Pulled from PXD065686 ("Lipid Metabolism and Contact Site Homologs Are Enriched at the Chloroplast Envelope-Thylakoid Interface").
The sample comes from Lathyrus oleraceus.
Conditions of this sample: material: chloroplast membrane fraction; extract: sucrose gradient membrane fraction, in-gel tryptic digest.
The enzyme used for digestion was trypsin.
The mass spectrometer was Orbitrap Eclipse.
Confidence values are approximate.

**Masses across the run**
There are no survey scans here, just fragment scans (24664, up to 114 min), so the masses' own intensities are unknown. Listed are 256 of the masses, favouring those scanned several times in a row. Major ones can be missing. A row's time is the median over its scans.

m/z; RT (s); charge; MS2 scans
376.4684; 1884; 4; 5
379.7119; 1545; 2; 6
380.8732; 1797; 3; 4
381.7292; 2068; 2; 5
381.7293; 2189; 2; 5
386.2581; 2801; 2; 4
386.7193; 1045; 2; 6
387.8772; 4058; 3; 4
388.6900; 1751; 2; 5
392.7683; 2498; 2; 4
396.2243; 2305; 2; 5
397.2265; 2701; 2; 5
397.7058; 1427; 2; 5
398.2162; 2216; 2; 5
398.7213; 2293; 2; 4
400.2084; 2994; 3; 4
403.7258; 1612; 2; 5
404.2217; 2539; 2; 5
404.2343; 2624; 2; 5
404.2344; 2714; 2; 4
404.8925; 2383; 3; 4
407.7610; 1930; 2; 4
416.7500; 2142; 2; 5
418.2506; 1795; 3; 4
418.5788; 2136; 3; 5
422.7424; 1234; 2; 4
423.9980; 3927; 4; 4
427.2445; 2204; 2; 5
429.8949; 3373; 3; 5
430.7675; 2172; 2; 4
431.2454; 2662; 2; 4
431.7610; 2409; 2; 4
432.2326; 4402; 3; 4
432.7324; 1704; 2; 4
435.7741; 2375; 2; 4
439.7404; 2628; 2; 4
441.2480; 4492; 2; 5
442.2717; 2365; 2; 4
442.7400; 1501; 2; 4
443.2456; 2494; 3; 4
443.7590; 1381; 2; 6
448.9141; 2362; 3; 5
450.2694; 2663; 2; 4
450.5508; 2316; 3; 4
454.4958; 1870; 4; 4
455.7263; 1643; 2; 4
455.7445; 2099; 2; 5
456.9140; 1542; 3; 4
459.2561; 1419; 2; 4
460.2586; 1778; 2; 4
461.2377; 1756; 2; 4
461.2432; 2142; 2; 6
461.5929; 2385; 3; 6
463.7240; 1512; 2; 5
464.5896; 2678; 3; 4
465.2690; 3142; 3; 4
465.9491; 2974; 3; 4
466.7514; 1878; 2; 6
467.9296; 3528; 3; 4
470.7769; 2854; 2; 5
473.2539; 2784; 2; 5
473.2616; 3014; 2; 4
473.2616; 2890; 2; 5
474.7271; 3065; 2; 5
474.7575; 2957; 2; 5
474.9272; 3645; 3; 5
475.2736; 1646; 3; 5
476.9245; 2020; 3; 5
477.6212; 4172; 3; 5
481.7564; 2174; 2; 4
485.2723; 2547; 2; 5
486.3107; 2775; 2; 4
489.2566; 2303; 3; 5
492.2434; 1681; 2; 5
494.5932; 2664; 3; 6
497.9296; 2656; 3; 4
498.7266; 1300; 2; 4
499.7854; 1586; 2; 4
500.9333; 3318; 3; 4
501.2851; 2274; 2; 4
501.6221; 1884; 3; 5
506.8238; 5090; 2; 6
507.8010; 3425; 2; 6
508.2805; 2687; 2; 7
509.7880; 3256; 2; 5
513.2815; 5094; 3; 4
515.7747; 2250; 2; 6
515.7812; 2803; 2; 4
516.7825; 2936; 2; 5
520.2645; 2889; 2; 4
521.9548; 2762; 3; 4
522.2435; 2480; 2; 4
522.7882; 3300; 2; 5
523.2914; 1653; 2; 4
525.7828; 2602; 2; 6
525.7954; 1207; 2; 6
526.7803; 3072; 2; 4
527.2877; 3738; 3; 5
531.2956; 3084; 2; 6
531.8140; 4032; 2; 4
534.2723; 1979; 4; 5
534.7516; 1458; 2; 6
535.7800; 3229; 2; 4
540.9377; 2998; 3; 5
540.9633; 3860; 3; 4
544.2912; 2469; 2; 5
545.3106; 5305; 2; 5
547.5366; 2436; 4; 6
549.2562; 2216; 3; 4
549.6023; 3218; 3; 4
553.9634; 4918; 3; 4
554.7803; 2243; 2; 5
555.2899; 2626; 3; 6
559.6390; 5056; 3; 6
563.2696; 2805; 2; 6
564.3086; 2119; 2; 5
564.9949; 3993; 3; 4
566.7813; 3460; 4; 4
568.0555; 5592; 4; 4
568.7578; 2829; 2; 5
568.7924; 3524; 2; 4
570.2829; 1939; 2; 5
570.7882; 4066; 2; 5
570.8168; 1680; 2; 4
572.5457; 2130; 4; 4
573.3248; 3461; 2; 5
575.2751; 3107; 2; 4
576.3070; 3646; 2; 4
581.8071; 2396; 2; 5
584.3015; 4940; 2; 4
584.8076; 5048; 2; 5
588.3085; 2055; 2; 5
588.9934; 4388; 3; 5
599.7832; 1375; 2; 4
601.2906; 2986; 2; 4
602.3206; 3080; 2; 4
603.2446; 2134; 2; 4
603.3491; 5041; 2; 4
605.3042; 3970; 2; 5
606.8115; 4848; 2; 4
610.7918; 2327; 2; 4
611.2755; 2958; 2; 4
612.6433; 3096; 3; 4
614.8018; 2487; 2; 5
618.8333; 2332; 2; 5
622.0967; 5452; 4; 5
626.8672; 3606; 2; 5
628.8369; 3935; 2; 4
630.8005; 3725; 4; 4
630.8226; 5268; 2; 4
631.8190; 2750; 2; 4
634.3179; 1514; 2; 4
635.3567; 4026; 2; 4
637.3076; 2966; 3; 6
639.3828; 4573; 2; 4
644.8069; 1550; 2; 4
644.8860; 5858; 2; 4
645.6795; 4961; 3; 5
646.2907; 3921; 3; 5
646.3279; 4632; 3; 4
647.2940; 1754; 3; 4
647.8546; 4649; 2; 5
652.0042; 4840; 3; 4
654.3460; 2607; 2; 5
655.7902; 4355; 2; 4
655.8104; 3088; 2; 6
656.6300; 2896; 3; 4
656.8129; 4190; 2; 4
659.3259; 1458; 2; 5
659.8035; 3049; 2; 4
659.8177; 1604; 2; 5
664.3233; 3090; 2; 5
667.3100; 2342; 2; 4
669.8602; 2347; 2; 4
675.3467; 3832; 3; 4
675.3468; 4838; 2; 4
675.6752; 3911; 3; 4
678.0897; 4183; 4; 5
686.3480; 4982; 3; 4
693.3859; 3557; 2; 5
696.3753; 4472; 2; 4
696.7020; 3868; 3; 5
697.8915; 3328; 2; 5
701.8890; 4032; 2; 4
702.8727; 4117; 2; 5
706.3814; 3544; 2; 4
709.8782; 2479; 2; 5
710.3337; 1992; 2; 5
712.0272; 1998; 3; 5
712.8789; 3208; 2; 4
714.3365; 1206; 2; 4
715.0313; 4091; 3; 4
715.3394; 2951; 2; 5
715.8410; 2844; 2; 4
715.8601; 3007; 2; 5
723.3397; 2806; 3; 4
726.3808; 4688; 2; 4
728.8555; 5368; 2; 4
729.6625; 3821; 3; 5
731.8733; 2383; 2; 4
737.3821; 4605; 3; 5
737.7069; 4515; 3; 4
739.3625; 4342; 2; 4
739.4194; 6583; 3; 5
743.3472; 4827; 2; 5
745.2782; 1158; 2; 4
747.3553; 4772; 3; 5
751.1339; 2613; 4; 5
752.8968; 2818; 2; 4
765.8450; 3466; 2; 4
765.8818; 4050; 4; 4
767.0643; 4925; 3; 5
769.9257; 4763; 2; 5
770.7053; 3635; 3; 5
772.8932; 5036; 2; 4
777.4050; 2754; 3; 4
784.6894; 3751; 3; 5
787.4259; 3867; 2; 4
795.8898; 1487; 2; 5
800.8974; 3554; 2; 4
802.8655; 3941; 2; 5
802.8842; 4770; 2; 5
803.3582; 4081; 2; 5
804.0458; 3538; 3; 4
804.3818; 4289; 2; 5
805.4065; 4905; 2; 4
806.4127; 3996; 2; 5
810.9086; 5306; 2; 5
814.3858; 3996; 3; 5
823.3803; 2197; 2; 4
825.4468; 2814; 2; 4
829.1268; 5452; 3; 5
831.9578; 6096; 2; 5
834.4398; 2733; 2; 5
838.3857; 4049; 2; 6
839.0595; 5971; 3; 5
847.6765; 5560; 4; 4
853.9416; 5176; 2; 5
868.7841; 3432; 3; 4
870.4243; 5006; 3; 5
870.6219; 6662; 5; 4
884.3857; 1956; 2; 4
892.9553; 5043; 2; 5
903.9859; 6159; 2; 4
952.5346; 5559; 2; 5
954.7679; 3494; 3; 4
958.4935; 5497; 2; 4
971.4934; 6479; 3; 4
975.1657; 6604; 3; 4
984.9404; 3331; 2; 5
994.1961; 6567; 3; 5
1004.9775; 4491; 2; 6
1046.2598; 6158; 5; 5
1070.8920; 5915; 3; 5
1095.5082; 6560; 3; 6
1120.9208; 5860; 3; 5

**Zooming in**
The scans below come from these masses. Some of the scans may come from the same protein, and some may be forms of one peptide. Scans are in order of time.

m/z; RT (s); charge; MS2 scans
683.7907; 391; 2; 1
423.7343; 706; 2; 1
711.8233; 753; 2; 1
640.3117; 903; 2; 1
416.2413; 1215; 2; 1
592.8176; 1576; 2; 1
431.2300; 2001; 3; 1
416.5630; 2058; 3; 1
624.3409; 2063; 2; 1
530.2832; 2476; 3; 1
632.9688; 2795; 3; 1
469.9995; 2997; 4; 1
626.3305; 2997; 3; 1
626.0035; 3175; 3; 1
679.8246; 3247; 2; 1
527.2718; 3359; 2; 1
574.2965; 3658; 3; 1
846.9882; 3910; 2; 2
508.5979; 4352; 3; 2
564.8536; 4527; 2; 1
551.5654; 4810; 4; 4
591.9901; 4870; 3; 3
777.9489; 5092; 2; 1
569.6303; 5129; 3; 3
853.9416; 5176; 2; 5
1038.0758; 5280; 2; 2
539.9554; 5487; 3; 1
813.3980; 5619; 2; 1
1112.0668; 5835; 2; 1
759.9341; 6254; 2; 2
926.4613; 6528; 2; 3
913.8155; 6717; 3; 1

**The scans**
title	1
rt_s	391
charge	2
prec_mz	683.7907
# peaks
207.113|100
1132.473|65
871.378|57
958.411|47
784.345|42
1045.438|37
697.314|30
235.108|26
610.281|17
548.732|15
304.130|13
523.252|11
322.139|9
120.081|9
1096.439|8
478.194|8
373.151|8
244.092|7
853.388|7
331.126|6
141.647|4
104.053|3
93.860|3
Marked peaks:
immonium F 120.081
a2 207.113
b2 235.108
b3-H2O 304.130
b3 322.139
b5-H2O 478.194
y5 523.252
y6 610.281
y7 697.314
y8 784.345
y9 871.378
y10 958.411
y11 1045.438
y12 1132.473
Best match: SFSSSSSSSSSSSR, probability 99%
Protein: Myelin-associated oligodendrocyte basic protein (KIW84_030383, A0A9D5ATV1)

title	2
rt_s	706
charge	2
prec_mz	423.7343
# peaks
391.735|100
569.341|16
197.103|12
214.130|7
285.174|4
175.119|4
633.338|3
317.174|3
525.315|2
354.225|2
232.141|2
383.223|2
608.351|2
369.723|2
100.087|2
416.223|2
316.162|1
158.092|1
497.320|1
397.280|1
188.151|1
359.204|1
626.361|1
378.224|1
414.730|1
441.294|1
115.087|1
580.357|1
Marked peaks:
y1-NH3 158.092
y1 175.119
b2-NH3 197.103
b2 214.130
y5-CH4SO^2+ 285.174
y5^2+ 317.174
y3-CH4SO 359.204
p-CH4SO^2+ 391.735
p-H2O^2+ 414.730
a5 497.320
b5 525.315
y5-CH4SO 569.341
b6-CH4SO 608.351
y5 633.338
Best match: GRPLTM(+15.99)R, probability 98%
Protein: peptidylprolyl isomerase (KIW84_071420, A0A9D4ZT47)

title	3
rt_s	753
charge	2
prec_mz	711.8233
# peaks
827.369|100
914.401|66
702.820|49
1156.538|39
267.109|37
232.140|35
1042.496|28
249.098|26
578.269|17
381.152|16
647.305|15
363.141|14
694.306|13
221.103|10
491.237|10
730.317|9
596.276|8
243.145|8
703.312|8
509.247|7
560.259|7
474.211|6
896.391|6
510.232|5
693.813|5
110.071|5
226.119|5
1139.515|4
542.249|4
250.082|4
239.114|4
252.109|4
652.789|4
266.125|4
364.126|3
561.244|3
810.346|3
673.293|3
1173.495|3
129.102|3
Marked peaks:
immonium H 110.071
y2 232.140
a2 239.114
internal-NK 243.145
b2-H2O 249.098
internal-HN 252.109
b2 267.109
b3-H2O 363.141
b3-NH3 364.126
b3 381.152
b4-H2O 491.237
b4 509.247
y4 510.232
b5-H2O 578.269
b5 596.276
y11^2+ 647.305
y5 673.293
p-H2O^2+ 702.820
p-NH3^2+ 703.312
y6 730.317
y7-NH3 810.346
y7 827.369
b8-NH3 896.391
y8 914.401
y9 1042.496
y10-NH3 1139.515
y10 1156.538
b10-H2O 1173.495
Best match: EHNKSPGYYDGR, probability 99%
Protein: Ribulose bisphosphate carboxylase small subunit, chloroplastic 3 (RBCS.3A, P07689) (or a close relative)

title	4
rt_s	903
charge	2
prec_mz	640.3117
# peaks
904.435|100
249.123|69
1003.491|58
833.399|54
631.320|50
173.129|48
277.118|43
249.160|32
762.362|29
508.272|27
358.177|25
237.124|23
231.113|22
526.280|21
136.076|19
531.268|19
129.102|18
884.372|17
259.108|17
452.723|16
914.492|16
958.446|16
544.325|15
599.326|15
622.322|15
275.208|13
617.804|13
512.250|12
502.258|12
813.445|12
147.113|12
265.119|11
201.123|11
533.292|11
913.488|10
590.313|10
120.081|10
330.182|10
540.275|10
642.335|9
Marked peaks:
immonium F 120.081
y1-H2O 129.102
y1 147.113
a2 249.123
b2-H2O 259.108
y2 275.208
b2 277.118
b3-H2O 358.177
y8^2+ 452.723
y9^2+ 502.258
y4 533.292
y6 762.362
y7 833.399
y8 904.435
Best match: EFVAANDEEKK, probability 99%
Protein: protein disulfide-isomerase (KIW84_064444, A0A9D4WBQ9)

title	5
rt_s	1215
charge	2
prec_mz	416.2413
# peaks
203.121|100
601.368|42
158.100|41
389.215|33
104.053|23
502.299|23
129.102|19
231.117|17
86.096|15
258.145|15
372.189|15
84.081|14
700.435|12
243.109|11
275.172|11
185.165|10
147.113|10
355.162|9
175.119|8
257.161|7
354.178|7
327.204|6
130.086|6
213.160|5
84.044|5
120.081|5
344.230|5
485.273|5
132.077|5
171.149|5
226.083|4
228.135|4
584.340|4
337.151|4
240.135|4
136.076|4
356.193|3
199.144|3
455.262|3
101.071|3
Marked peaks:
immonium Q-NH3 84.044
immonium K-NH3 84.081
immonium L/I 86.096
immonium Q 101.071
immonium M 104.053
y1-H2O 129.102
y1-NH3 130.086
y1 147.113
internal-VV-CO 171.149
internal-VI-CO 185.165
internal-VV 199.144
a2 203.121
internal-VI 213.160
internal-IN 228.135
b2 231.117
internal-NQ 243.109
y2-H2O 257.161
y2-NH3 258.145
y2 275.172
internal-VIN 327.204
internal-INQ 356.193
y3-NH3 372.189
y3 389.215
internal-VINQ 455.262
y4-NH3 485.273
y4 502.299
y5-NH3 584.340
y5 601.368
y6 700.435
Best match: MVVINQK, probability 99%
Protein: magnesium-protoporphyrin IX monomethyl ester (oxidative) cyclase (KIW84_032779, A0A9D4XUV2)

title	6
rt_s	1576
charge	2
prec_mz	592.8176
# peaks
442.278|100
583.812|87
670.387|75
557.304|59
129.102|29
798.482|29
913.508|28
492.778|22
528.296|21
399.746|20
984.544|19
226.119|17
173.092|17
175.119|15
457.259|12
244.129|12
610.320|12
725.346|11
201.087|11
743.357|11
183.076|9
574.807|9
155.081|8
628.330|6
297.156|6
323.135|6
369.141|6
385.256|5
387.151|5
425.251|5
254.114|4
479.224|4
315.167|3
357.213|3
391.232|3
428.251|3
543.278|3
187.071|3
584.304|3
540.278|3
Marked peaks:
internal-GP 155.081
a2 173.092
y1 175.119
b2-H2O 183.076
internal-AD 187.071
b2 201.087
a3 244.129
b3-H2O 254.114
internal-ADK 315.167
internal-DKL 357.213
b4-H2O 369.141
y3 385.256
b4 387.151
y7-NH3^2+ 391.232
y7^2+ 399.746
y4-NH3 425.251
internal-ADKL 428.251
y4 442.278
y8^2+ 457.259
y9^2+ 492.778
y10^2+ 528.296
y5-NH3 540.278
y5 557.304
p-H2O^2+ 583.812
p-NH3^2+ 584.304
b6-H2O 610.320
b6 628.330
y6 670.387
b7-H2O 725.346
b7 743.357
y7 798.482
y8 913.508
y9 984.544
Best match: EAADKLDGPLR, probability 99%
Protein: magnesium-protoporphyrin IX monomethyl ester (oxidative) cyclase (KIW84_032779, A0A9D4XUV2)

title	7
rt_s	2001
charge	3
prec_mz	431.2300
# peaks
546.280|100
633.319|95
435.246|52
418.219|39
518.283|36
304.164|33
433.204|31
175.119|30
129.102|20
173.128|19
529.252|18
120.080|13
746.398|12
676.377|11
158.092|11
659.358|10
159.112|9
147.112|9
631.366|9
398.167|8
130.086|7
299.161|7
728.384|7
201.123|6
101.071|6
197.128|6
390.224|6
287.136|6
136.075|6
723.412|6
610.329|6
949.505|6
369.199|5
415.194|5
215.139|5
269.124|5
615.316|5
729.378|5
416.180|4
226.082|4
Marked peaks:
immonium Q 101.071
immonium F 120.080
y1-NH3 158.092
internal-LS-CO 173.128
y1 175.119
internal-LS 201.123
y2-NH3 287.136
y2 304.164
a3 390.224
y3-H2O 415.194
y3-NH3 416.180
b3 418.219
y3 433.204
a4 518.283
b4-NH3 529.252
b4 546.280
y5-H2O 615.316
a5 631.366
y5 633.319
b5 659.358
b6-H2O 728.384
b6-NH3 729.378
b6 746.398
Best match: RFNQLSIEER, probability 99%
Protein: Myelin-associated oligodendrocyte basic protein (KIW84_030383, A0A9D5ATV1)

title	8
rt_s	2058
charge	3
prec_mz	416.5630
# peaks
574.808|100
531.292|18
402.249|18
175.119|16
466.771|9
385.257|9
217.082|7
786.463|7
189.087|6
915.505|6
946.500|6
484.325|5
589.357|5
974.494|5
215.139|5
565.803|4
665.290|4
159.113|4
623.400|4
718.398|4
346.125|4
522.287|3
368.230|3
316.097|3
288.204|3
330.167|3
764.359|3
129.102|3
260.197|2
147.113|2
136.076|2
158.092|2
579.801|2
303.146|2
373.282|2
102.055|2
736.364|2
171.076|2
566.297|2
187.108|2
Marked peaks:
immonium E 102.055
immonium Y 136.076
y1-NH3 158.092
a2 159.113
y1 175.119
b2 187.108
internal-SE-CO 189.087
internal-SE 217.082
y2 288.204
internal-SEE 346.125
y3-NH3 368.230
y3 385.257
y6^2+ 402.249
y7^2+ 466.771
y4 484.325
y8-H2O^2+ 522.287
y8^2+ 531.292
y9-H2O^2+ 565.803
y9-NH3^2+ 566.297
y9^2+ 574.808
y5-NH3 623.400
a6 736.364
b6 764.359
y6-NH3 786.463
y7-NH3 915.505
Best match: VSEEYRVPLR, probability 99%
Protein: Small ribosomal subunit protein uS9c (KIW84_060255, A0A9D4W0X8)
Another precursor seems to contribute: LESELLK [z=2] - y1 147.113, y2 260.197, b3 330.167, y3 373.282, y5 589.357, y6 718.398

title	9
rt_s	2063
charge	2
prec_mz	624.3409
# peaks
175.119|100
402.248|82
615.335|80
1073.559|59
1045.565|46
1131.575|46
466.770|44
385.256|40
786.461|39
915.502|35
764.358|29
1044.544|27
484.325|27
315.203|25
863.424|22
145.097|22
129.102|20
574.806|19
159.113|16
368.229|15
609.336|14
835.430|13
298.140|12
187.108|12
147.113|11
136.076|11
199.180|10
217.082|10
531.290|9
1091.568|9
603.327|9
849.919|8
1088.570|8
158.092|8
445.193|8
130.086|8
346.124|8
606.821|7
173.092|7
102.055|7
The same neutral mass as scan 8, in a different charge state and at about the same time. Shared peaks include that scan's b6, y1, y3, y4, y6^2+, y7^2+, y8^2+ and y9^2+.
Marked peaks:
immonium E 102.055
immonium Y 136.076
y1-NH3 158.092
a2 159.113
y1 175.119
b2 187.108
internal-SE 217.082
b3-H2O 298.140
internal-SEE 346.124
y3-NH3 368.229
y3 385.256
y6^2+ 402.248
b4 445.193
y7^2+ 466.770
y4 484.325
y8^2+ 531.290
y9^2+ 574.806
p-H2O^2+ 615.335
b6 764.358
y6-NH3 786.461
a7 835.430
b7 863.424
y7-NH3 915.502
y8-NH3 1044.544
a9 1045.565
b9 1073.559
y9-NH3 1131.575
Best match: VSEEYRVPLR, probability 99%
Protein: Small ribosomal subunit protein uS9c (KIW84_060255, A0A9D4W0X8)

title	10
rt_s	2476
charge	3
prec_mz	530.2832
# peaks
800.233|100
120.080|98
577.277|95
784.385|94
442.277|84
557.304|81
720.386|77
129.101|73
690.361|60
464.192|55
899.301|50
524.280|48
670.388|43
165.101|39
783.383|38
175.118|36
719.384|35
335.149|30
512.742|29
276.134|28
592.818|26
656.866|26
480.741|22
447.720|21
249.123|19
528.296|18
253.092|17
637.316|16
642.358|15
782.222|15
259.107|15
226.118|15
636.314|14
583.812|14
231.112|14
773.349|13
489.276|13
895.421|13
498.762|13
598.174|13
Relative to scan 6, the neutral mass is about 404.21 Da heavier. Shared peaks include scan 6's y1, y4, y5, y6 and y10^2+.
Marked peaks:
immonium F 120.080
y1 175.118
a2 249.123
b2-H2O 259.107
y4 442.277
p-H2O^3+ 524.280
y10^2+ 528.296
y5 557.304
y11-H2O^2+ 583.812
y11^2+ 592.818
y12^2+ 656.866
y6 670.388
b7-H2O 773.349
Best match: EFKEAADKLDGPLR, probability 99%
Protein: magnesium-protoporphyrin IX monomethyl ester (oxidative) cyclase (KIW84_032779, A0A9D4XUV2)

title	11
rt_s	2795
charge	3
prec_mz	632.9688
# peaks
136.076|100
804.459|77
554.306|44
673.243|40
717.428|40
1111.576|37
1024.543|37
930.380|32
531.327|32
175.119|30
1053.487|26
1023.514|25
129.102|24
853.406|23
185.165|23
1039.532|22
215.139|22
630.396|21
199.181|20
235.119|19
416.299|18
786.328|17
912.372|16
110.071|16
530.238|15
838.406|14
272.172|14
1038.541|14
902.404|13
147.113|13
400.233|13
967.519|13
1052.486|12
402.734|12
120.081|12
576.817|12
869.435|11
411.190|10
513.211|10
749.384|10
Marked peaks:
immonium H 110.071
immonium Y 136.076
y1 175.119
b2 235.119
y7^2+ 402.734
y3 416.299
b4 513.211
y4 531.327
y5 630.396
b5 673.243
y6 717.428
b6 786.328
y7 804.459
b8-H2O 912.372
b8 930.380
y8 967.519
y9 1024.543
y10 1111.576
Best match: HPDYC(+57.02)ISGYSSVDIKR, probability 99%
Protein: Myelin-associated oligodendrocyte basic protein (KIW84_030383, A0A9D5ATV1)

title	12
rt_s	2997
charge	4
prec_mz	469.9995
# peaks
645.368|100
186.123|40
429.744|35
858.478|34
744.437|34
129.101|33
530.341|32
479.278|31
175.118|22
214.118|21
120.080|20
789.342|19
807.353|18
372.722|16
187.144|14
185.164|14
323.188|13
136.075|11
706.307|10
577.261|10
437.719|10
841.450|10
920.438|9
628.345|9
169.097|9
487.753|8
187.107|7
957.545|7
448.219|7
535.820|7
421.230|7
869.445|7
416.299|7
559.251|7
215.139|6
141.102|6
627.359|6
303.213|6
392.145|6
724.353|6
Marked peaks:
immonium F 120.080
b2-NH3 169.097
y1 175.118
b2 186.123
internal-TL-CO 187.144
internal-VN 214.118
internal-TL 215.139
y2 303.213
y5^2+ 323.188
y6^2+ 372.722
internal-FDE 392.145
y3 416.299
y7-NH3^2+ 421.230
y7^2+ 429.744
b4 448.219
y8^2+ 479.278
y4 530.341
y9^2+ 535.820
b5-H2O 559.251
b5 577.261
y5-NH3 628.345
y5 645.368
b6 706.307
y6 744.437
b7-H2O 789.342
b7 807.353
y7-NH3 841.450
y7 858.478
b8 920.438
y8 957.545
Best match: GKFDEETLVNVN(+0.98)NIKR, probability 95%
Protein: Myelin-associated oligodendrocyte basic protein (KIW84_030383, A0A9D5ATV1)

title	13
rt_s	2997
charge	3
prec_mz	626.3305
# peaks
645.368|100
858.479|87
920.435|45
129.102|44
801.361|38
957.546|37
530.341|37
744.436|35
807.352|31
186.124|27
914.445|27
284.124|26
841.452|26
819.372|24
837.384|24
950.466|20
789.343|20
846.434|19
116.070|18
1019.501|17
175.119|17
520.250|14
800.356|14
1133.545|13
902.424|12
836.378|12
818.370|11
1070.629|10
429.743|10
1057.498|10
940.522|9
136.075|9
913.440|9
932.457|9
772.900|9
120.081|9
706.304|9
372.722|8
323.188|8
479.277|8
The same neutral mass as scan 12, in a different charge state and at about the same time. Shared peaks include scan 12's y5, y5^2+, y6, y6^2+, y7, y7^2+, y8 and y8^2+.
Marked peaks:
immonium F 120.081
y1 175.119
b2 186.124
y5^2+ 323.188
y6^2+ 372.722
y7^2+ 429.743
y8^2+ 479.277
y4 530.341
y5 645.368
b6 706.304
y6 744.436
y13^2+ 772.900
b7-H2O 789.343
b7 807.352
y7-NH3 841.452
y14^2+ 846.434
y7 858.479
b8-H2O 902.424
b8 920.435
y8-NH3 940.522
y8 957.546
b9 1019.501
y9 1070.629
b10 1133.545
Best match: GKFDEETLVNVN(+0.98)NIKR, probability 95%
Protein: Myelin-associated oligodendrocyte basic protein (KIW84_030383, A0A9D5ATV1)

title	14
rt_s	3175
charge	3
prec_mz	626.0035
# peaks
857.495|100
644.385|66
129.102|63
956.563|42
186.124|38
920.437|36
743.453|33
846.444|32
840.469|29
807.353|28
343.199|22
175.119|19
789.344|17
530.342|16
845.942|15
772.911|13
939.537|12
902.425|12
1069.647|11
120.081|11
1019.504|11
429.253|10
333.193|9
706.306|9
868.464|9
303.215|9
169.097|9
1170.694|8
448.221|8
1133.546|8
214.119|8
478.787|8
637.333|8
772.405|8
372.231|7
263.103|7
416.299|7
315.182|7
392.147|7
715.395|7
Compared with scan 12, the neutral mass is about 0.98 Da lighter. The peaks in common include that scan's b4, b6, b7, b8, y1, y2, y3 and y4. Shifted by that mass, divided by the ion's charge: scan 12's y5 to 644.385, y6 to 743.453, y6^2+ to 372.231, y7 to 857.495, y7^2+ to 429.253.
Marked peaks:
immonium F 120.081
b2-NH3 169.097
y1 175.119
b2 186.124
internal-VN 214.119
internal-FD 263.103
y2 303.215
b3-H2O 315.182
b3 333.193
y6^2+ 372.231
internal-FDE 392.147
y3 416.299
y7^2+ 429.253
b4 448.221
y8^2+ 478.787
y4 530.342
y5 644.385
b6 706.306
y6 743.453
y13^2+ 772.405
y13^2+ 13C 772.911
b7-H2O 789.344
b7 807.353
y7-NH3 840.469
y14^2+ 845.942
y7 857.495
b8-H2O 902.425
b8 920.437
y8-NH3 939.537
y8 956.563
b9 1019.504
y9 1069.647
b10 1133.546
y10 1170.694
Best match: GKFDEETLVNVNNIKR, probability 99%
Protein: Myelin-associated oligodendrocyte basic protein (KIW84_030383, A0A9D5ATV1)

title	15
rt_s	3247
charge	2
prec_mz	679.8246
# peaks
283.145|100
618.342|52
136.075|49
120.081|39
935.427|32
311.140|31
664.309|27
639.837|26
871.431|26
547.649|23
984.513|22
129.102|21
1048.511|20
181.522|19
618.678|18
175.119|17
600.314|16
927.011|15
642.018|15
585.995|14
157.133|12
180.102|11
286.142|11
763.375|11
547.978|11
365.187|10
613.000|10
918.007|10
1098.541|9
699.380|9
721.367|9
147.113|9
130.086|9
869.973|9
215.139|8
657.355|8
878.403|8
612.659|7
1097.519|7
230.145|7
Marked peaks:
immonium F 120.081
y1-H2O 129.102
y1-NH3 130.086
immonium Y 136.075
y1 147.113
a2 283.145
internal-LGD 286.142
b2 311.140
y3 365.187
y7-CH4SO 600.314
y7 664.309
y8-CH4SO 699.380
y8 763.375
y10-CH4SO 871.431
y9 878.403
y10 935.427
y11-CH4SO 984.513
y11 1048.511
Best match: FYLGDVGNGAAM(+15.99)K, probability 99%
Protein: Glyoxylate/succinic semialdehyde reductase 2 (KIW84_058050, A0A9D4X7U7)

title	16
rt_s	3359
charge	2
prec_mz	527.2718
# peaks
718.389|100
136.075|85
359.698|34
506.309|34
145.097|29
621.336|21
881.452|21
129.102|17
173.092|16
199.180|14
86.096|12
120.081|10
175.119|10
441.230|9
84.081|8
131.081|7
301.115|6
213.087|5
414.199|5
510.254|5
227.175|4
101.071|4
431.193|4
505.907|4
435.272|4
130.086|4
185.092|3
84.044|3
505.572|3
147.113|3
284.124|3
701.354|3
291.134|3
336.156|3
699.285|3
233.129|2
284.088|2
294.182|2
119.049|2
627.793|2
Marked peaks:
immonium L/I 86.096
immonium F 120.081
immonium Y 136.075
a2 145.097
b2 173.092
y1 175.119
internal-PN(+0.98)-CO 185.092
internal-PN(+0.98) 213.087
internal-PN(+0.98)A 284.124
b3 336.156
y6^2+ 359.698
internal-PN(+0.98)AF 431.193
y3 435.272
y7^2+ 441.230
y4 506.309
y5 621.336
y6 718.389
y7 881.452
Best match: TAYPN(+0.98)AFIR, probability 99%
Protein: a variant or close relative of Ribulose bisphosphate carboxylase small subunit, chloroplastic 3 (RBCS.3A, P07689)

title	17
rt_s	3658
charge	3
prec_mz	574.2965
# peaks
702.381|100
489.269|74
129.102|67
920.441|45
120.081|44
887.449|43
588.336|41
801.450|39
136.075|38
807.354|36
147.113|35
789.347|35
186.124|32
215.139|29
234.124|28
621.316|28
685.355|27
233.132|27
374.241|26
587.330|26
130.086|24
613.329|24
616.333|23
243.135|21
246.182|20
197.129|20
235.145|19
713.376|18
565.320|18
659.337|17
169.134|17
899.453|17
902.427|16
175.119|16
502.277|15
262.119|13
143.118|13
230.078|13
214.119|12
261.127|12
Against scan 12, this peptide measures about 156.10 Da lighter. Shared peaks include that scan's b2, b7 and b8. Moved by the same mass: scan 12's y2 to 147.113 (y1 here), y4 to 374.241 (y3 here), y5 to 489.269 (y4 here), y6 to 588.336 (y5 here), y7 to 702.381 (y6 here).
Marked peaks:
immonium F 120.081
y1-H2O 129.102
y1-NH3 130.086
y1 147.113
b2 186.124
internal-TL-H2O 197.129
internal-VN 214.119
internal-TL 215.139
internal-N(+0.98)N 230.078
y3 374.241
y4 489.269
y5 588.336
y6-NH3 685.355
y6 702.381
b7-H2O 789.347
y7 801.450
b7 807.354
b8-H2O 902.427
b8 920.441
Best match: GKFDEETLVNVN(+0.98)NIK, probability 95%
Protein: Myelin-associated oligodendrocyte basic protein (KIW84_030383, A0A9D5ATV1)

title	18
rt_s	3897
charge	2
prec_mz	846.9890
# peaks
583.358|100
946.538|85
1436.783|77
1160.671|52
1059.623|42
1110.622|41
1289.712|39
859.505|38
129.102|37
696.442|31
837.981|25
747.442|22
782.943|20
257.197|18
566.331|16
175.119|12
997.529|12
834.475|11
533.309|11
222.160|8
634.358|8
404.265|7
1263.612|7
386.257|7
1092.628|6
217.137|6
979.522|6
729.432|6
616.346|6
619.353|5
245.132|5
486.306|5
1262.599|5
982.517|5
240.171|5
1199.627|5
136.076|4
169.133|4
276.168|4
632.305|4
Marked peaks:
immonium Y 136.076
y1 175.119
b2-NH3 240.171
b2 257.197
y2 276.168
b3-H2O 386.257
b3 404.265
y4 486.306
b4 533.309
y5-NH3 566.331
y5 583.358
b5-H2O 616.346
b5 634.358
y6 696.442
b6-H2O 729.432
b6 747.442
y13^2+ 782.943
b7 834.475
p-H2O^2+ 837.981
y7 859.505
y8 946.538
b8-H2O 979.522
b8 997.529
y9 1059.623
b9 1110.622
y10 1160.671
y11 1289.712
y12 1436.783
Best match: KKFETLSYLPPLTR, probability 99%
Protein: Ribulose bisphosphate carboxylase small subunit, chloroplastic 3 (RBCS.3A, P07689) (or a close relative)

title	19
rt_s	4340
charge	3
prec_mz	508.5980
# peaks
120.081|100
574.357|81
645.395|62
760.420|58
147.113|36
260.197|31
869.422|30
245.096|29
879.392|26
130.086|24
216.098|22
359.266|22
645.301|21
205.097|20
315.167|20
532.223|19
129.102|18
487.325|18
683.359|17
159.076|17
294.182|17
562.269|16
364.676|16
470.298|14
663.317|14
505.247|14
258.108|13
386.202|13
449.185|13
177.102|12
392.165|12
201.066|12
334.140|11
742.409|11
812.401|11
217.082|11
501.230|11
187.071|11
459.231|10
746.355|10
Marked peaks:
immonium F 120.081
y1-H2O 129.102
y1-NH3 130.086
y1 147.113
internal-GT 159.076
internal-FG-CO 177.102
internal-DA 187.071
internal-FG 205.097
internal-SQ 216.098
internal-TD 217.082
internal-PM(+15.99) 245.096
y2 260.197
b3-CH4SO 294.182
internal-SQV 315.167
y3 359.266
internal-ASQV 386.202
internal-PM(+15.99)F 392.165
internal-PM(+15.99)FG 449.185
y4-NH3 470.298
y4 487.325
b4 505.247
b5 562.269
y5 574.357
b6-H2O 645.301
y6 645.395
b6 663.317
y7-H2O 742.409
b7-H2O 746.355
y7 760.420
b8 879.392
Best match: LPM(+15.99)FGTTDASQVLK, probability 98%
Protein: Ribulose bisphosphate carboxylase small subunit, chloroplastic 3 (RBCS.3A, P07689) (or a close relative)

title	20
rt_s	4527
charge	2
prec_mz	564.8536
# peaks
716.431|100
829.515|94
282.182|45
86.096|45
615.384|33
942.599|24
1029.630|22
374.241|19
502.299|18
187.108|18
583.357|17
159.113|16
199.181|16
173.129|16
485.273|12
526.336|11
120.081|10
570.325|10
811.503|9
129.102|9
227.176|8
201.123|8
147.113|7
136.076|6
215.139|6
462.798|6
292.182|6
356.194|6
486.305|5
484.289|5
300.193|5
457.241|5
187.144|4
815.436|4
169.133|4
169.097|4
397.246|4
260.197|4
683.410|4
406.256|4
Marked peaks:
immonium L/I 86.096
y1-H2O 129.102
y1 147.113
a2 159.113
b2-H2O 169.097
internal-SI-CO 173.129
b2 187.108
internal-LT-CO 187.144
internal-IL-CO 199.181
internal-SI 201.123
internal-LT 215.139
internal-IL 227.176
y2 260.197
b3-H2O 282.182
b3 300.193
internal-LQN 356.194
y3 374.241
y7-H2O^2+ 406.256
internal-TLQN 457.241
y8-H2O^2+ 462.798
y4-H2O 484.289
y4-NH3 485.273
y4 502.299
y5 615.384
y6 716.431
y7-H2O 811.503
y7 829.515
y8 942.599
y9 1029.630
Best match: VSILTLQNLK, probability 99%
Protein: TraB domain-containing protein (KIW84_075346, A0A9D5A1T1)

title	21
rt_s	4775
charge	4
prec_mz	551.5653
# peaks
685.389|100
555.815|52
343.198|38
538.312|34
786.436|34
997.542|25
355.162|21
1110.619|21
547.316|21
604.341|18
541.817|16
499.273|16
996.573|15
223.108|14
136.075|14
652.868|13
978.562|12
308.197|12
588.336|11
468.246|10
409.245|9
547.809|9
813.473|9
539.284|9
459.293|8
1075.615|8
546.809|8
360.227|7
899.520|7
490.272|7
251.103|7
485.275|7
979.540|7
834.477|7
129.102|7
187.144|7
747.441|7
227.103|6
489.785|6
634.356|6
Marked peaks:
b2^2+ 129.102
immonium Y 136.075
internal-SY-CO 223.108
internal-PE 227.103
internal-SY 251.103
internal-LPP 308.197
y6^2+ 343.198
internal-PEQ 355.162
internal-PPLT 409.245
y4 459.293
internal-PEQL 468.246
y9-H2O^2+ 489.785
b8-H2O^2+ 490.272
b8^2+ 499.273
y10-H2O^2+ 538.312
internal-PEQLA 539.284
b9-H2O^2+ 546.809
y10^2+ 547.316
b9^2+ 555.815
y5 588.336
b10^2+ 604.341
b5 634.356
b11^2+ 652.868
y6 685.389
b6 747.441
y7 786.436
b7 834.477
y8 899.520
y9-H2O 978.562
y9 996.573
b8 997.542
y10-H2O 1075.615
b9 1110.619
Best match: KKFETLSYLPPLTPEQLAK, probability 99%
Protein: a variant or close relative of Ribulose bisphosphate carboxylase small subunit, chloroplastic 3 (RBCS.3A, P07689)

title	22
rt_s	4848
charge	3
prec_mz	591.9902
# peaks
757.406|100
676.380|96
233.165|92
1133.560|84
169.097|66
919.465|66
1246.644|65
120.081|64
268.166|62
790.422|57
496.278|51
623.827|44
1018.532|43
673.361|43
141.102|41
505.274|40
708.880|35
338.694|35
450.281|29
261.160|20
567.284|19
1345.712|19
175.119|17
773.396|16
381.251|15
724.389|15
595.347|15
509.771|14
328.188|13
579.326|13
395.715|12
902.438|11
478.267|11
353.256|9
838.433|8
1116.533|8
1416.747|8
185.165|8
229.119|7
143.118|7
Marked peaks:
immonium F 120.081
internal-PA-CO 141.102
internal-PA 169.097
y1 175.119
internal-LD 229.119
a2 233.165
b2 261.160
internal-PAV 268.166
internal-VLD 328.188
y5^2+ 338.694
internal-PAVL 381.251
y6^2+ 395.715
y3 450.281
internal-PAVLD 496.278
y13^3+ 505.274
y8^2+ 509.771
y9^2+ 567.284
y4 579.326
internal-PAVLDV 595.347
y10^2+ 623.827
y11^2+ 673.361
y5 676.380
y12^2+ 708.880
y13^2+ 757.406
y6-NH3 773.396
y6 790.422
y7-NH3 902.438
y7 919.465
y8 1018.532
y9-NH3 1116.533
y9 1133.560
y10 1246.644
y11 1345.712
y12 1416.747
Best match: IFPAVLDVENPEFKR, probability 99%
Protein: magnesium-protoporphyrin IX monomethyl ester (oxidative) cyclase (KIW84_032779, A0A9D4XUV2)

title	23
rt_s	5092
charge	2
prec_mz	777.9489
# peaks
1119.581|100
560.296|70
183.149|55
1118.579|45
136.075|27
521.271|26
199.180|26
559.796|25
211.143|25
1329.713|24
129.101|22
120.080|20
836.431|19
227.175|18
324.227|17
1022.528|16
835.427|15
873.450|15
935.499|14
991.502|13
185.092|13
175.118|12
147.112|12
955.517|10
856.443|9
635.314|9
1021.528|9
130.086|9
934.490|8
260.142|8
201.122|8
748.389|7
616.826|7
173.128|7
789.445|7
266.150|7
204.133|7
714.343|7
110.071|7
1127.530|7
Marked peaks:
y1-H2O 129.101
y1-NH3 130.086
immonium Y 136.075
y1 147.112
a2 199.180
b2 227.175
b3 324.227
y4 521.271
y10^2+ 559.796
y5 635.314
y6 748.389
y7 835.427
y8 934.490
y9 1021.528
y10 1118.579
Best match: ILPLPSVSLNPNYK, probability 99%
Protein: Phosphoribulokinase/uridine kinase domain-containing protein (KIW84_032114, A0A9D4XU28)

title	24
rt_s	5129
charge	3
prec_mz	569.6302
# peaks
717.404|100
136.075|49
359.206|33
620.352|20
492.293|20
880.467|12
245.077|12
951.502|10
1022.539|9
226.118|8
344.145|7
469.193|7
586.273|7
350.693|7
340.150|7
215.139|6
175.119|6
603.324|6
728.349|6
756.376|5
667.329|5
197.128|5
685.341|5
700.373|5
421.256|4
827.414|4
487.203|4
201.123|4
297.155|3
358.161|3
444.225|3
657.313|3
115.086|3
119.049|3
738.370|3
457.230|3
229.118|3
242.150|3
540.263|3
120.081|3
Marked peaks:
immonium F 120.081
immonium Y 136.075
y1 175.119
internal-LD-CO 201.123
a2 215.139
internal-PQ 226.118
internal-LD 229.118
internal-VAA 242.150
internal-DE 245.077
internal-PQA 297.155
b3-H2O 340.150
internal-DEV 344.145
y6-NH3^2+ 350.693
b3 358.161
y6^2+ 359.206
y3 421.256
internal-PQAF 444.225
internal-LDEV 457.230
b4-H2O 469.193
b4 487.203
y4 492.293
b5 586.273
y5-NH3 603.324
y5 620.352
b6-H2O 667.329
b6 685.341
y6-NH3 700.373
y6 717.404
b7-H2O 738.370
b7 756.376
b8 827.414
y7 880.467
y8 951.502
y9 1022.539
Best match: ELDEVVAAYPQAFVR, probability 99%
Protein: Ribulose bisphosphate carboxylase small subunit, chloroplastic 3 (RBCS.3A, P07689) (or a close relative)

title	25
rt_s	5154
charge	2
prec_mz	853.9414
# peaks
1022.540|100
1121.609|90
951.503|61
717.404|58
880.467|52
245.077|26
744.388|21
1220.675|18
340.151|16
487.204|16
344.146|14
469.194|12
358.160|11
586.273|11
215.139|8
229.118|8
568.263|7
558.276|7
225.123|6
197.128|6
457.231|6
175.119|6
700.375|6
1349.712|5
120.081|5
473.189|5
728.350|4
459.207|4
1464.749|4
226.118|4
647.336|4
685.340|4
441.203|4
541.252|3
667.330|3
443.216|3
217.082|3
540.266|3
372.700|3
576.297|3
Same neutral mass as scan 24, at another charge and at about the same time. Shared peaks include scan 24's b4, b5, b6, y1, y6, y7, y8 and y9.
Marked peaks:
immonium F 120.081
y1 175.119
a2 215.139
internal-DE-CO 217.082
b2-H2O 225.123
internal-PQ 226.118
internal-LD 229.118
internal-DE 245.077
b3-H2O 340.151
internal-DEV 344.146
b3 358.160
internal-DEVV 443.216
internal-LDEV 457.231
a4 459.207
b4-H2O 469.194
b4 487.204
a5 558.276
b5-H2O 568.263
b5 586.273
b6-H2O 667.330
b6 685.340
y6-NH3 700.375
y6 717.404
y7 880.467
y8 951.503
y9 1022.540
y10 1121.609
y11 1220.675
y12 1349.712
y13 1464.749
Best match: ELDEVVAAYPQAFVR, probability 99%
Protein: Ribulose bisphosphate carboxylase small subunit, chloroplastic 3 (RBCS.3A, P07689) (or a close relative)

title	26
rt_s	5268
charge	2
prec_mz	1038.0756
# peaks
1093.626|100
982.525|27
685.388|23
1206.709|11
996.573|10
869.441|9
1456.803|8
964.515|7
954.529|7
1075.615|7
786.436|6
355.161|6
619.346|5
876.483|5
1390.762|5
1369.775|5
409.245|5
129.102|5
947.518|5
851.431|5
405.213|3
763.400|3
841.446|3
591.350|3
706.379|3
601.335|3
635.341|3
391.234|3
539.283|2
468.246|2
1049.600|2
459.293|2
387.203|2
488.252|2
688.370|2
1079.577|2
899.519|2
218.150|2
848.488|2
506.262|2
Relative to scan 21, the neutral mass is about 128.10 Da lighter. The peaks in common include that scan's y4, y6, y7, y8 and y9. Shifted by that mass: scan 21's b5 to 506.262 (b4 here), b6 to 619.346 (b5 here), b7 to 706.379 (b6 here), b8 to 869.441 (b7 here), b9 to 982.525 (b8 here).
Marked peaks:
y1-H2O 129.102
y2 218.150
internal-PEQ 355.161
b3-H2O 387.203
b3 405.213
internal-PPLT 409.245
y4 459.293
internal-PEQL 468.246
b4-H2O 488.252
b4 506.262
internal-PEQLA 539.283
a5 591.350
b5-H2O 601.335
b5 619.346
internal-PPLTPE 635.341
y6 685.388
b6-H2O 688.370
b6 706.379
y7 786.436
a7 841.446
b7-H2O 851.431
b7 869.441
y8 899.519
a8 954.529
b8-H2O 964.515
b8 982.525
y9 996.573
y10-H2O 1075.615
b9 1079.577
y10 1093.626
y11 1206.709
y12 1369.775
b12 1390.762
y13 1456.803
Best match: KFETLSYLPPLTPEQLAK, probability 99%
Protein: a variant or close relative of Ribulose bisphosphate carboxylase small subunit, chloroplastic 3 (RBCS.3A, P07689)

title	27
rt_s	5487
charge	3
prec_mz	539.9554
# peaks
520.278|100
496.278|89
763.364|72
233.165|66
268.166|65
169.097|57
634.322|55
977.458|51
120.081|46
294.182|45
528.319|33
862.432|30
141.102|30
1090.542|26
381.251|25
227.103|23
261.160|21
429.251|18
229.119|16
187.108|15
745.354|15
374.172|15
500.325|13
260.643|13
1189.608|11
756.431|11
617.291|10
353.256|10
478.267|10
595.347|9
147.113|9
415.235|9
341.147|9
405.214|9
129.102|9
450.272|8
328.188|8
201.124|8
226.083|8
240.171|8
Relative to scan 22, this peptide measures about 156.10 Da lighter. Shared peaks include that scan's b2. Moved by the same mass, divided by the ion's charge: that scan's y3 to 294.182 (y2 here), y5 to 520.278 (y4 here), y5^2+ to 260.643 (y4^2+ here), y6 to 634.322 (y5 here), y7 to 763.364 (y6 here).
Marked peaks:
immonium F 120.081
y1-H2O 129.102
internal-PA-CO 141.102
y1 147.113
internal-PA 169.097
internal-LD-CO 201.124
internal-PE 227.103
internal-LD 229.119
a2 233.165
y4^2+ 260.643
b2 261.160
internal-PAV 268.166
y2 294.182
internal-VLD 328.188
internal-ENP 341.147
internal-PEF 374.172
internal-PAVL 381.251
y3-H2O 405.214
internal-FPAV 415.235
b4 429.251
internal-PAVLD 496.278
a5 500.325
y4 520.278
b5 528.319
internal-PAVLDV 595.347
y5-NH3 617.291
y5 634.322
y6-H2O 745.354
b7 756.431
y6 763.364
y7 862.432
y8 977.458
y9 1090.542
y10 1189.608
Best match: IFPAVLDVENPEFK, probability 99%
Protein: magnesium-protoporphyrin IX monomethyl ester (oxidative) cyclase (KIW84_032779, A0A9D4XUV2)

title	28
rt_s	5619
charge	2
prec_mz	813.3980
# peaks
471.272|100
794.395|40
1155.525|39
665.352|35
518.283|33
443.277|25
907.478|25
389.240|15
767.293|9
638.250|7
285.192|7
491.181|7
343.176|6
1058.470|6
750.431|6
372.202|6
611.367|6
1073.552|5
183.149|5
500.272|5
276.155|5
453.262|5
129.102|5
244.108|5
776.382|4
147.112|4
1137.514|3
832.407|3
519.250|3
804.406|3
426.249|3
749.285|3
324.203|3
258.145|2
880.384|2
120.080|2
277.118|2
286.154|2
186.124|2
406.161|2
Marked peaks:
immonium F 120.080
y1-H2O 129.102
y1 147.112
b2 186.124
internal-GW 244.108
y2-H2O 258.145
y2 276.155
internal-EF 277.118
internal-WV 286.154
internal-GWV 343.176
b3 372.202
y3 389.240
internal-EFE 406.161
a4 443.277
b4-H2O 453.262
b4 471.272
internal-PC(+47.98)LE 491.181
y4-H2O 500.272
y4 518.283
internal-LEFE 519.250
internal-PC(+47.98)LEF 638.250
y5 665.352
internal-PC(+47.98)LEFE 767.293
y6-H2O 776.382
y6 794.395
a7 804.406
b7 832.407
y7 907.478
y8 1058.470
y9-H2O 1137.514
y9 1155.525
Best match: KGWVPC(+47.98)LEFELEK, probability 90%
Protein: Ribulose bisphosphate carboxylase small subunit, chloroplastic 3 (RBCS.3A, P07689) (or a close relative)

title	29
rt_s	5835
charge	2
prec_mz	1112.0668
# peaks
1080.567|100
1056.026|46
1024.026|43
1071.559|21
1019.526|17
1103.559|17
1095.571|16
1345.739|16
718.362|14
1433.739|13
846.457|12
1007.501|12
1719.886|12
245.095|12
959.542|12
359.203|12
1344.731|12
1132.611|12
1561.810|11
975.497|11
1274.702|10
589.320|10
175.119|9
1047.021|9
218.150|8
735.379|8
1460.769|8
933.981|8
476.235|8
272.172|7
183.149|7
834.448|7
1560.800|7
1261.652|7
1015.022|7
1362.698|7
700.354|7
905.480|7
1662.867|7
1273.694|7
Relative to scan 19, the neutral mass is about 699.35 Da heavier. Shifted by that mass: that scan's y1 to 846.457 (y7 here), y2 to 959.542 (y8 here), y5 to 1273.694 (y11 here), y6 to 1344.731 (y12 here).
Marked peaks:
a2 183.149
y2 218.150
y4 476.235
y5 589.320
y6-H2O 700.354
y6 718.362
y7 846.457
y8 959.542
p-NH3^2+ 1103.559
y11 1273.694
y11 13C 1274.702
y12 1344.731
y12 13C 1345.739
y14 1560.800
y14 13C 1561.810
Best match: LPM(+15.99)FGTTDASQVLKELEEAK, probability 90%
Protein: a variant or close relative of Ribulose bisphosphate carboxylase small subunit, chloroplastic 3 (RBCS.3A, P07689)

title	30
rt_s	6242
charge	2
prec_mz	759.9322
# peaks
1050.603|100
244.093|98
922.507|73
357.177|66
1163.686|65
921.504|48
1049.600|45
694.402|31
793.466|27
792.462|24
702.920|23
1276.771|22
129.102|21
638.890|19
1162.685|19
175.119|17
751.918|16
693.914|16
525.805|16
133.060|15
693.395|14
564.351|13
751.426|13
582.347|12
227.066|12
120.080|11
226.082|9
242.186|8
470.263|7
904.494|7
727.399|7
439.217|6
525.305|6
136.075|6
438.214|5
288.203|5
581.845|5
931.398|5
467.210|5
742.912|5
Marked peaks:
immonium Y 136.075
y1 175.119
b2-H2O 226.082
b2-NH3 227.066
internal-LK 242.186
b2 244.093
y2 288.203
b3 357.177
b4 470.263
y8^2+ 525.305
y4 564.351
y9^2+ 581.845
y5 693.395
b6 727.399
y6 792.462
y7 921.504
y8 1049.600
y9 1162.685
Best match: DQLLKEVEYLLR, probability 99%
Protein: Ribulose bisphosphate carboxylase small subunit, chloroplastic 3 (RBCS.3A, P07689) (or a close relative)

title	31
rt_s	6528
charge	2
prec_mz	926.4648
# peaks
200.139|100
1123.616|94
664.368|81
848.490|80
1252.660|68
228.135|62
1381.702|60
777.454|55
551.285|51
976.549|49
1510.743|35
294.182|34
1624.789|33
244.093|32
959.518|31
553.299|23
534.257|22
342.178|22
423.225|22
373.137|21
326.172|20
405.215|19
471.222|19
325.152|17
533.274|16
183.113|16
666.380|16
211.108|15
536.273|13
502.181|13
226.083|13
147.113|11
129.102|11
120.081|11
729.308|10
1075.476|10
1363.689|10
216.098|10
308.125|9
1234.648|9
Marked peaks:
immonium F 120.081
y1-H2O 129.102
y1 147.113
a2 200.139
b2-NH3 211.108
internal-NE-CO 216.098
internal-NE-H2O 226.083
b2 228.135
internal-NE 244.093
y2 294.182
b3-NH3 325.152
b3 342.178
internal-NEE 373.137
y3-H2O 405.215
y3 423.225
b4 471.222
internal-NEEE 502.181
y4-H2O 533.274
y4-NH3 534.257
y4 551.285
y5 664.368
b6 729.308
y6 777.454
y7 848.490
y8-NH3 959.518
y8 976.549
b9 1075.476
y9 1123.616
y10-H2O 1234.648
y10 1252.660
y11-H2O 1363.689
y11 1381.702
y12 1510.743
y13 1624.789
Best match: NLNEEEFQALLQEFK, probability 99%
Protein: magnesium-protoporphyrin IX monomethyl ester (oxidative) cyclase (KIW84_032779, A0A9D4XUV2)

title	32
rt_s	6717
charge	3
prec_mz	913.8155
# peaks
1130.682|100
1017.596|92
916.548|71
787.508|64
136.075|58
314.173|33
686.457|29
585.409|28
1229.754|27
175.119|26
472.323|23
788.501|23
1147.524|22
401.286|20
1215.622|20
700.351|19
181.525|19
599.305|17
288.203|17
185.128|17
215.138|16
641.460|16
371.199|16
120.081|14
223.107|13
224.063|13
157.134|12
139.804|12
Marked peaks:
immonium Y 136.075
a2 157.134
y1 175.119
b2 185.128
internal-LT 215.138
y2 288.203
b3 314.173
y3 401.286
y4 472.323
y5 585.409
b6 599.305
y6 686.457
b7 700.351
y7 787.508
y8 916.548
y9 1017.596
y10 1130.682
b12 1147.524
y11 1229.754
Best match: IAEVADTSSSEGLSYVLTETTLALLR, probability 99%
Protein: Myelin-associated oligodendrocyte basic protein (KIW84_030383, A0A9D5ATV1)

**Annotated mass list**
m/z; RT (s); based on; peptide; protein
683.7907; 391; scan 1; SFSSSSSSSSSSSR; Myelin-associated oligodendrocyte basic protein (A0A9D5ATV1)
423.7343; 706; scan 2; GRPLTM(+15.99)R; peptidylprolyl isomerase (A0A9D4ZT47)
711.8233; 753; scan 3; EHNKSPGYYDGR; RBCS.3A (or a close relative)
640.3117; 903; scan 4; EFVAANDEEKK; protein disulfide-isomerase (A0A9D4WBQ9)
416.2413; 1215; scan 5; MVVINQK; magnesium-protoporphyrin IX monomethyl ester (oxidative) cyclase (A0A9D4XUV2)
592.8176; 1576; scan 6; EAADKLDGPLR; magnesium-protoporphyrin IX monomethyl ester (oxidative) cyclase (A0A9D4XUV2)
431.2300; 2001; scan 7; RFNQLSIEER; Myelin-associated oligodendrocyte basic protein (A0A9D5ATV1)
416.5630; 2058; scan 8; VSEEYRVPLR; Small ribosomal subunit protein uS9c (A0A9D4W0X8)
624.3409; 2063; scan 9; VSEEYRVPLR; Small ribosomal subunit protein uS9c (A0A9D4W0X8)
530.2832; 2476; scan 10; EFKEAADKLDGPLR; magnesium-protoporphyrin IX monomethyl ester (oxidative) cyclase (A0A9D4XUV2)
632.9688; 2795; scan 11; HPDYC(+57.02)ISGYSSVDIKR; Myelin-associated oligodendrocyte basic protein (A0A9D5ATV1)
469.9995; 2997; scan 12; GKFDEETLVNVN(+0.98)NIKR; Myelin-associated oligodendrocyte basic protein (A0A9D5ATV1)
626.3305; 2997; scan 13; GKFDEETLVNVN(+0.98)NIKR; Myelin-associated oligodendrocyte basic protein (A0A9D5ATV1)
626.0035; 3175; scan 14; GKFDEETLVNVNNIKR; Myelin-associated oligodendrocyte basic protein (A0A9D5ATV1)
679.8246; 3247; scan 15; FYLGDVGNGAAM(+15.99)K; Glyoxylate/succinic semialdehyde reductase 2 (A0A9D4X7U7)
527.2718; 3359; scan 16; TAYPN(+0.98)AFIR; a variant or close relative of RBCS.3A
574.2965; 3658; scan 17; GKFDEETLVNVN(+0.98)NIK; Myelin-associated oligodendrocyte basic protein (A0A9D5ATV1)
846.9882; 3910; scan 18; KKFETLSYLPPLTR; RBCS.3A (or a close relative)
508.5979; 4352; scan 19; LPM(+15.99)FGTTDASQVLK; RBCS.3A (or a close relative)
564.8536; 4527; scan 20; VSILTLQNLK; TraB domain-containing protein (A0A9D5A1T1)
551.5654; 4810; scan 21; KKFETLSYLPPLTPEQLAK; a variant or close relative of RBCS.3A
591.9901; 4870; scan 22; IFPAVLDVENPEFKR; magnesium-protoporphyrin IX monomethyl ester (oxidative) cyclase (A0A9D4XUV2)
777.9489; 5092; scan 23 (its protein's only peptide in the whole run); ILPLPSVSLNPNYK; Phosphoribulokinase/uridine kinase domain-containing protein (A0A9D4XU28) (rests on one peptide)
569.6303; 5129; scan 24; ELDEVVAAYPQAFVR; RBCS.3A (or a close relative)
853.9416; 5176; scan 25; ELDEVVAAYPQAFVR; RBCS.3A (or a close relative)
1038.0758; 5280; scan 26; KFETLSYLPPLTPEQLAK; a variant or close relative of RBCS.3A
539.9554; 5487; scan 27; IFPAVLDVENPEFK; magnesium-protoporphyrin IX monomethyl ester (oxidative) cyclase (A0A9D4XUV2)
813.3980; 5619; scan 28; KGWVPC(+47.98)LEFELEK; RBCS.3A (or a close relative)
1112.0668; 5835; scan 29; LPM(+15.99)FGTTDASQVLKELEEAK; a variant or close relative of RBCS.3A
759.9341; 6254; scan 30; DQLLKEVEYLLR; RBCS.3A (or a close relative)
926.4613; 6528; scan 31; NLNEEEFQALLQEFK; magnesium-protoporphyrin IX monomethyl ester (oxidative) cyclase (A0A9D4XUV2)
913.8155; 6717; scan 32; IAEVADTSSSEGLSYVLTETTLALLR; Myelin-associated oligodendrocyte basic protein (A0A9D5ATV1)

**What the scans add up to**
- Scans 1, 7, 11, 12, 13, 14, 17 and 32: 6 peptides of Myelin-associated oligodendrocyte basic protein (KIW84_030383, A0A9D5ATV1). These scans cover residues 113-126, 222-263 and 271-296 of its 381 residues.
- Scans 3, 16, 18, 19, 21, 24, 25, 26, 28, 29 and 30: 10 peptides of Ribulose bisphosphate carboxylase small subunit, chloroplastic 3 (RBCS.3A, P07689) or of its close relatives.
- Scans 5, 6, 10, 22, 27 and 31: 6 peptides of magnesium-protoporphyrin IX monomethyl ester (oxidative) cyclase (KIW84_032779, A0A9D4XUV2). These scans cover residues 84-98, 111-124, 325-339 and 344-350 of its 404 residues.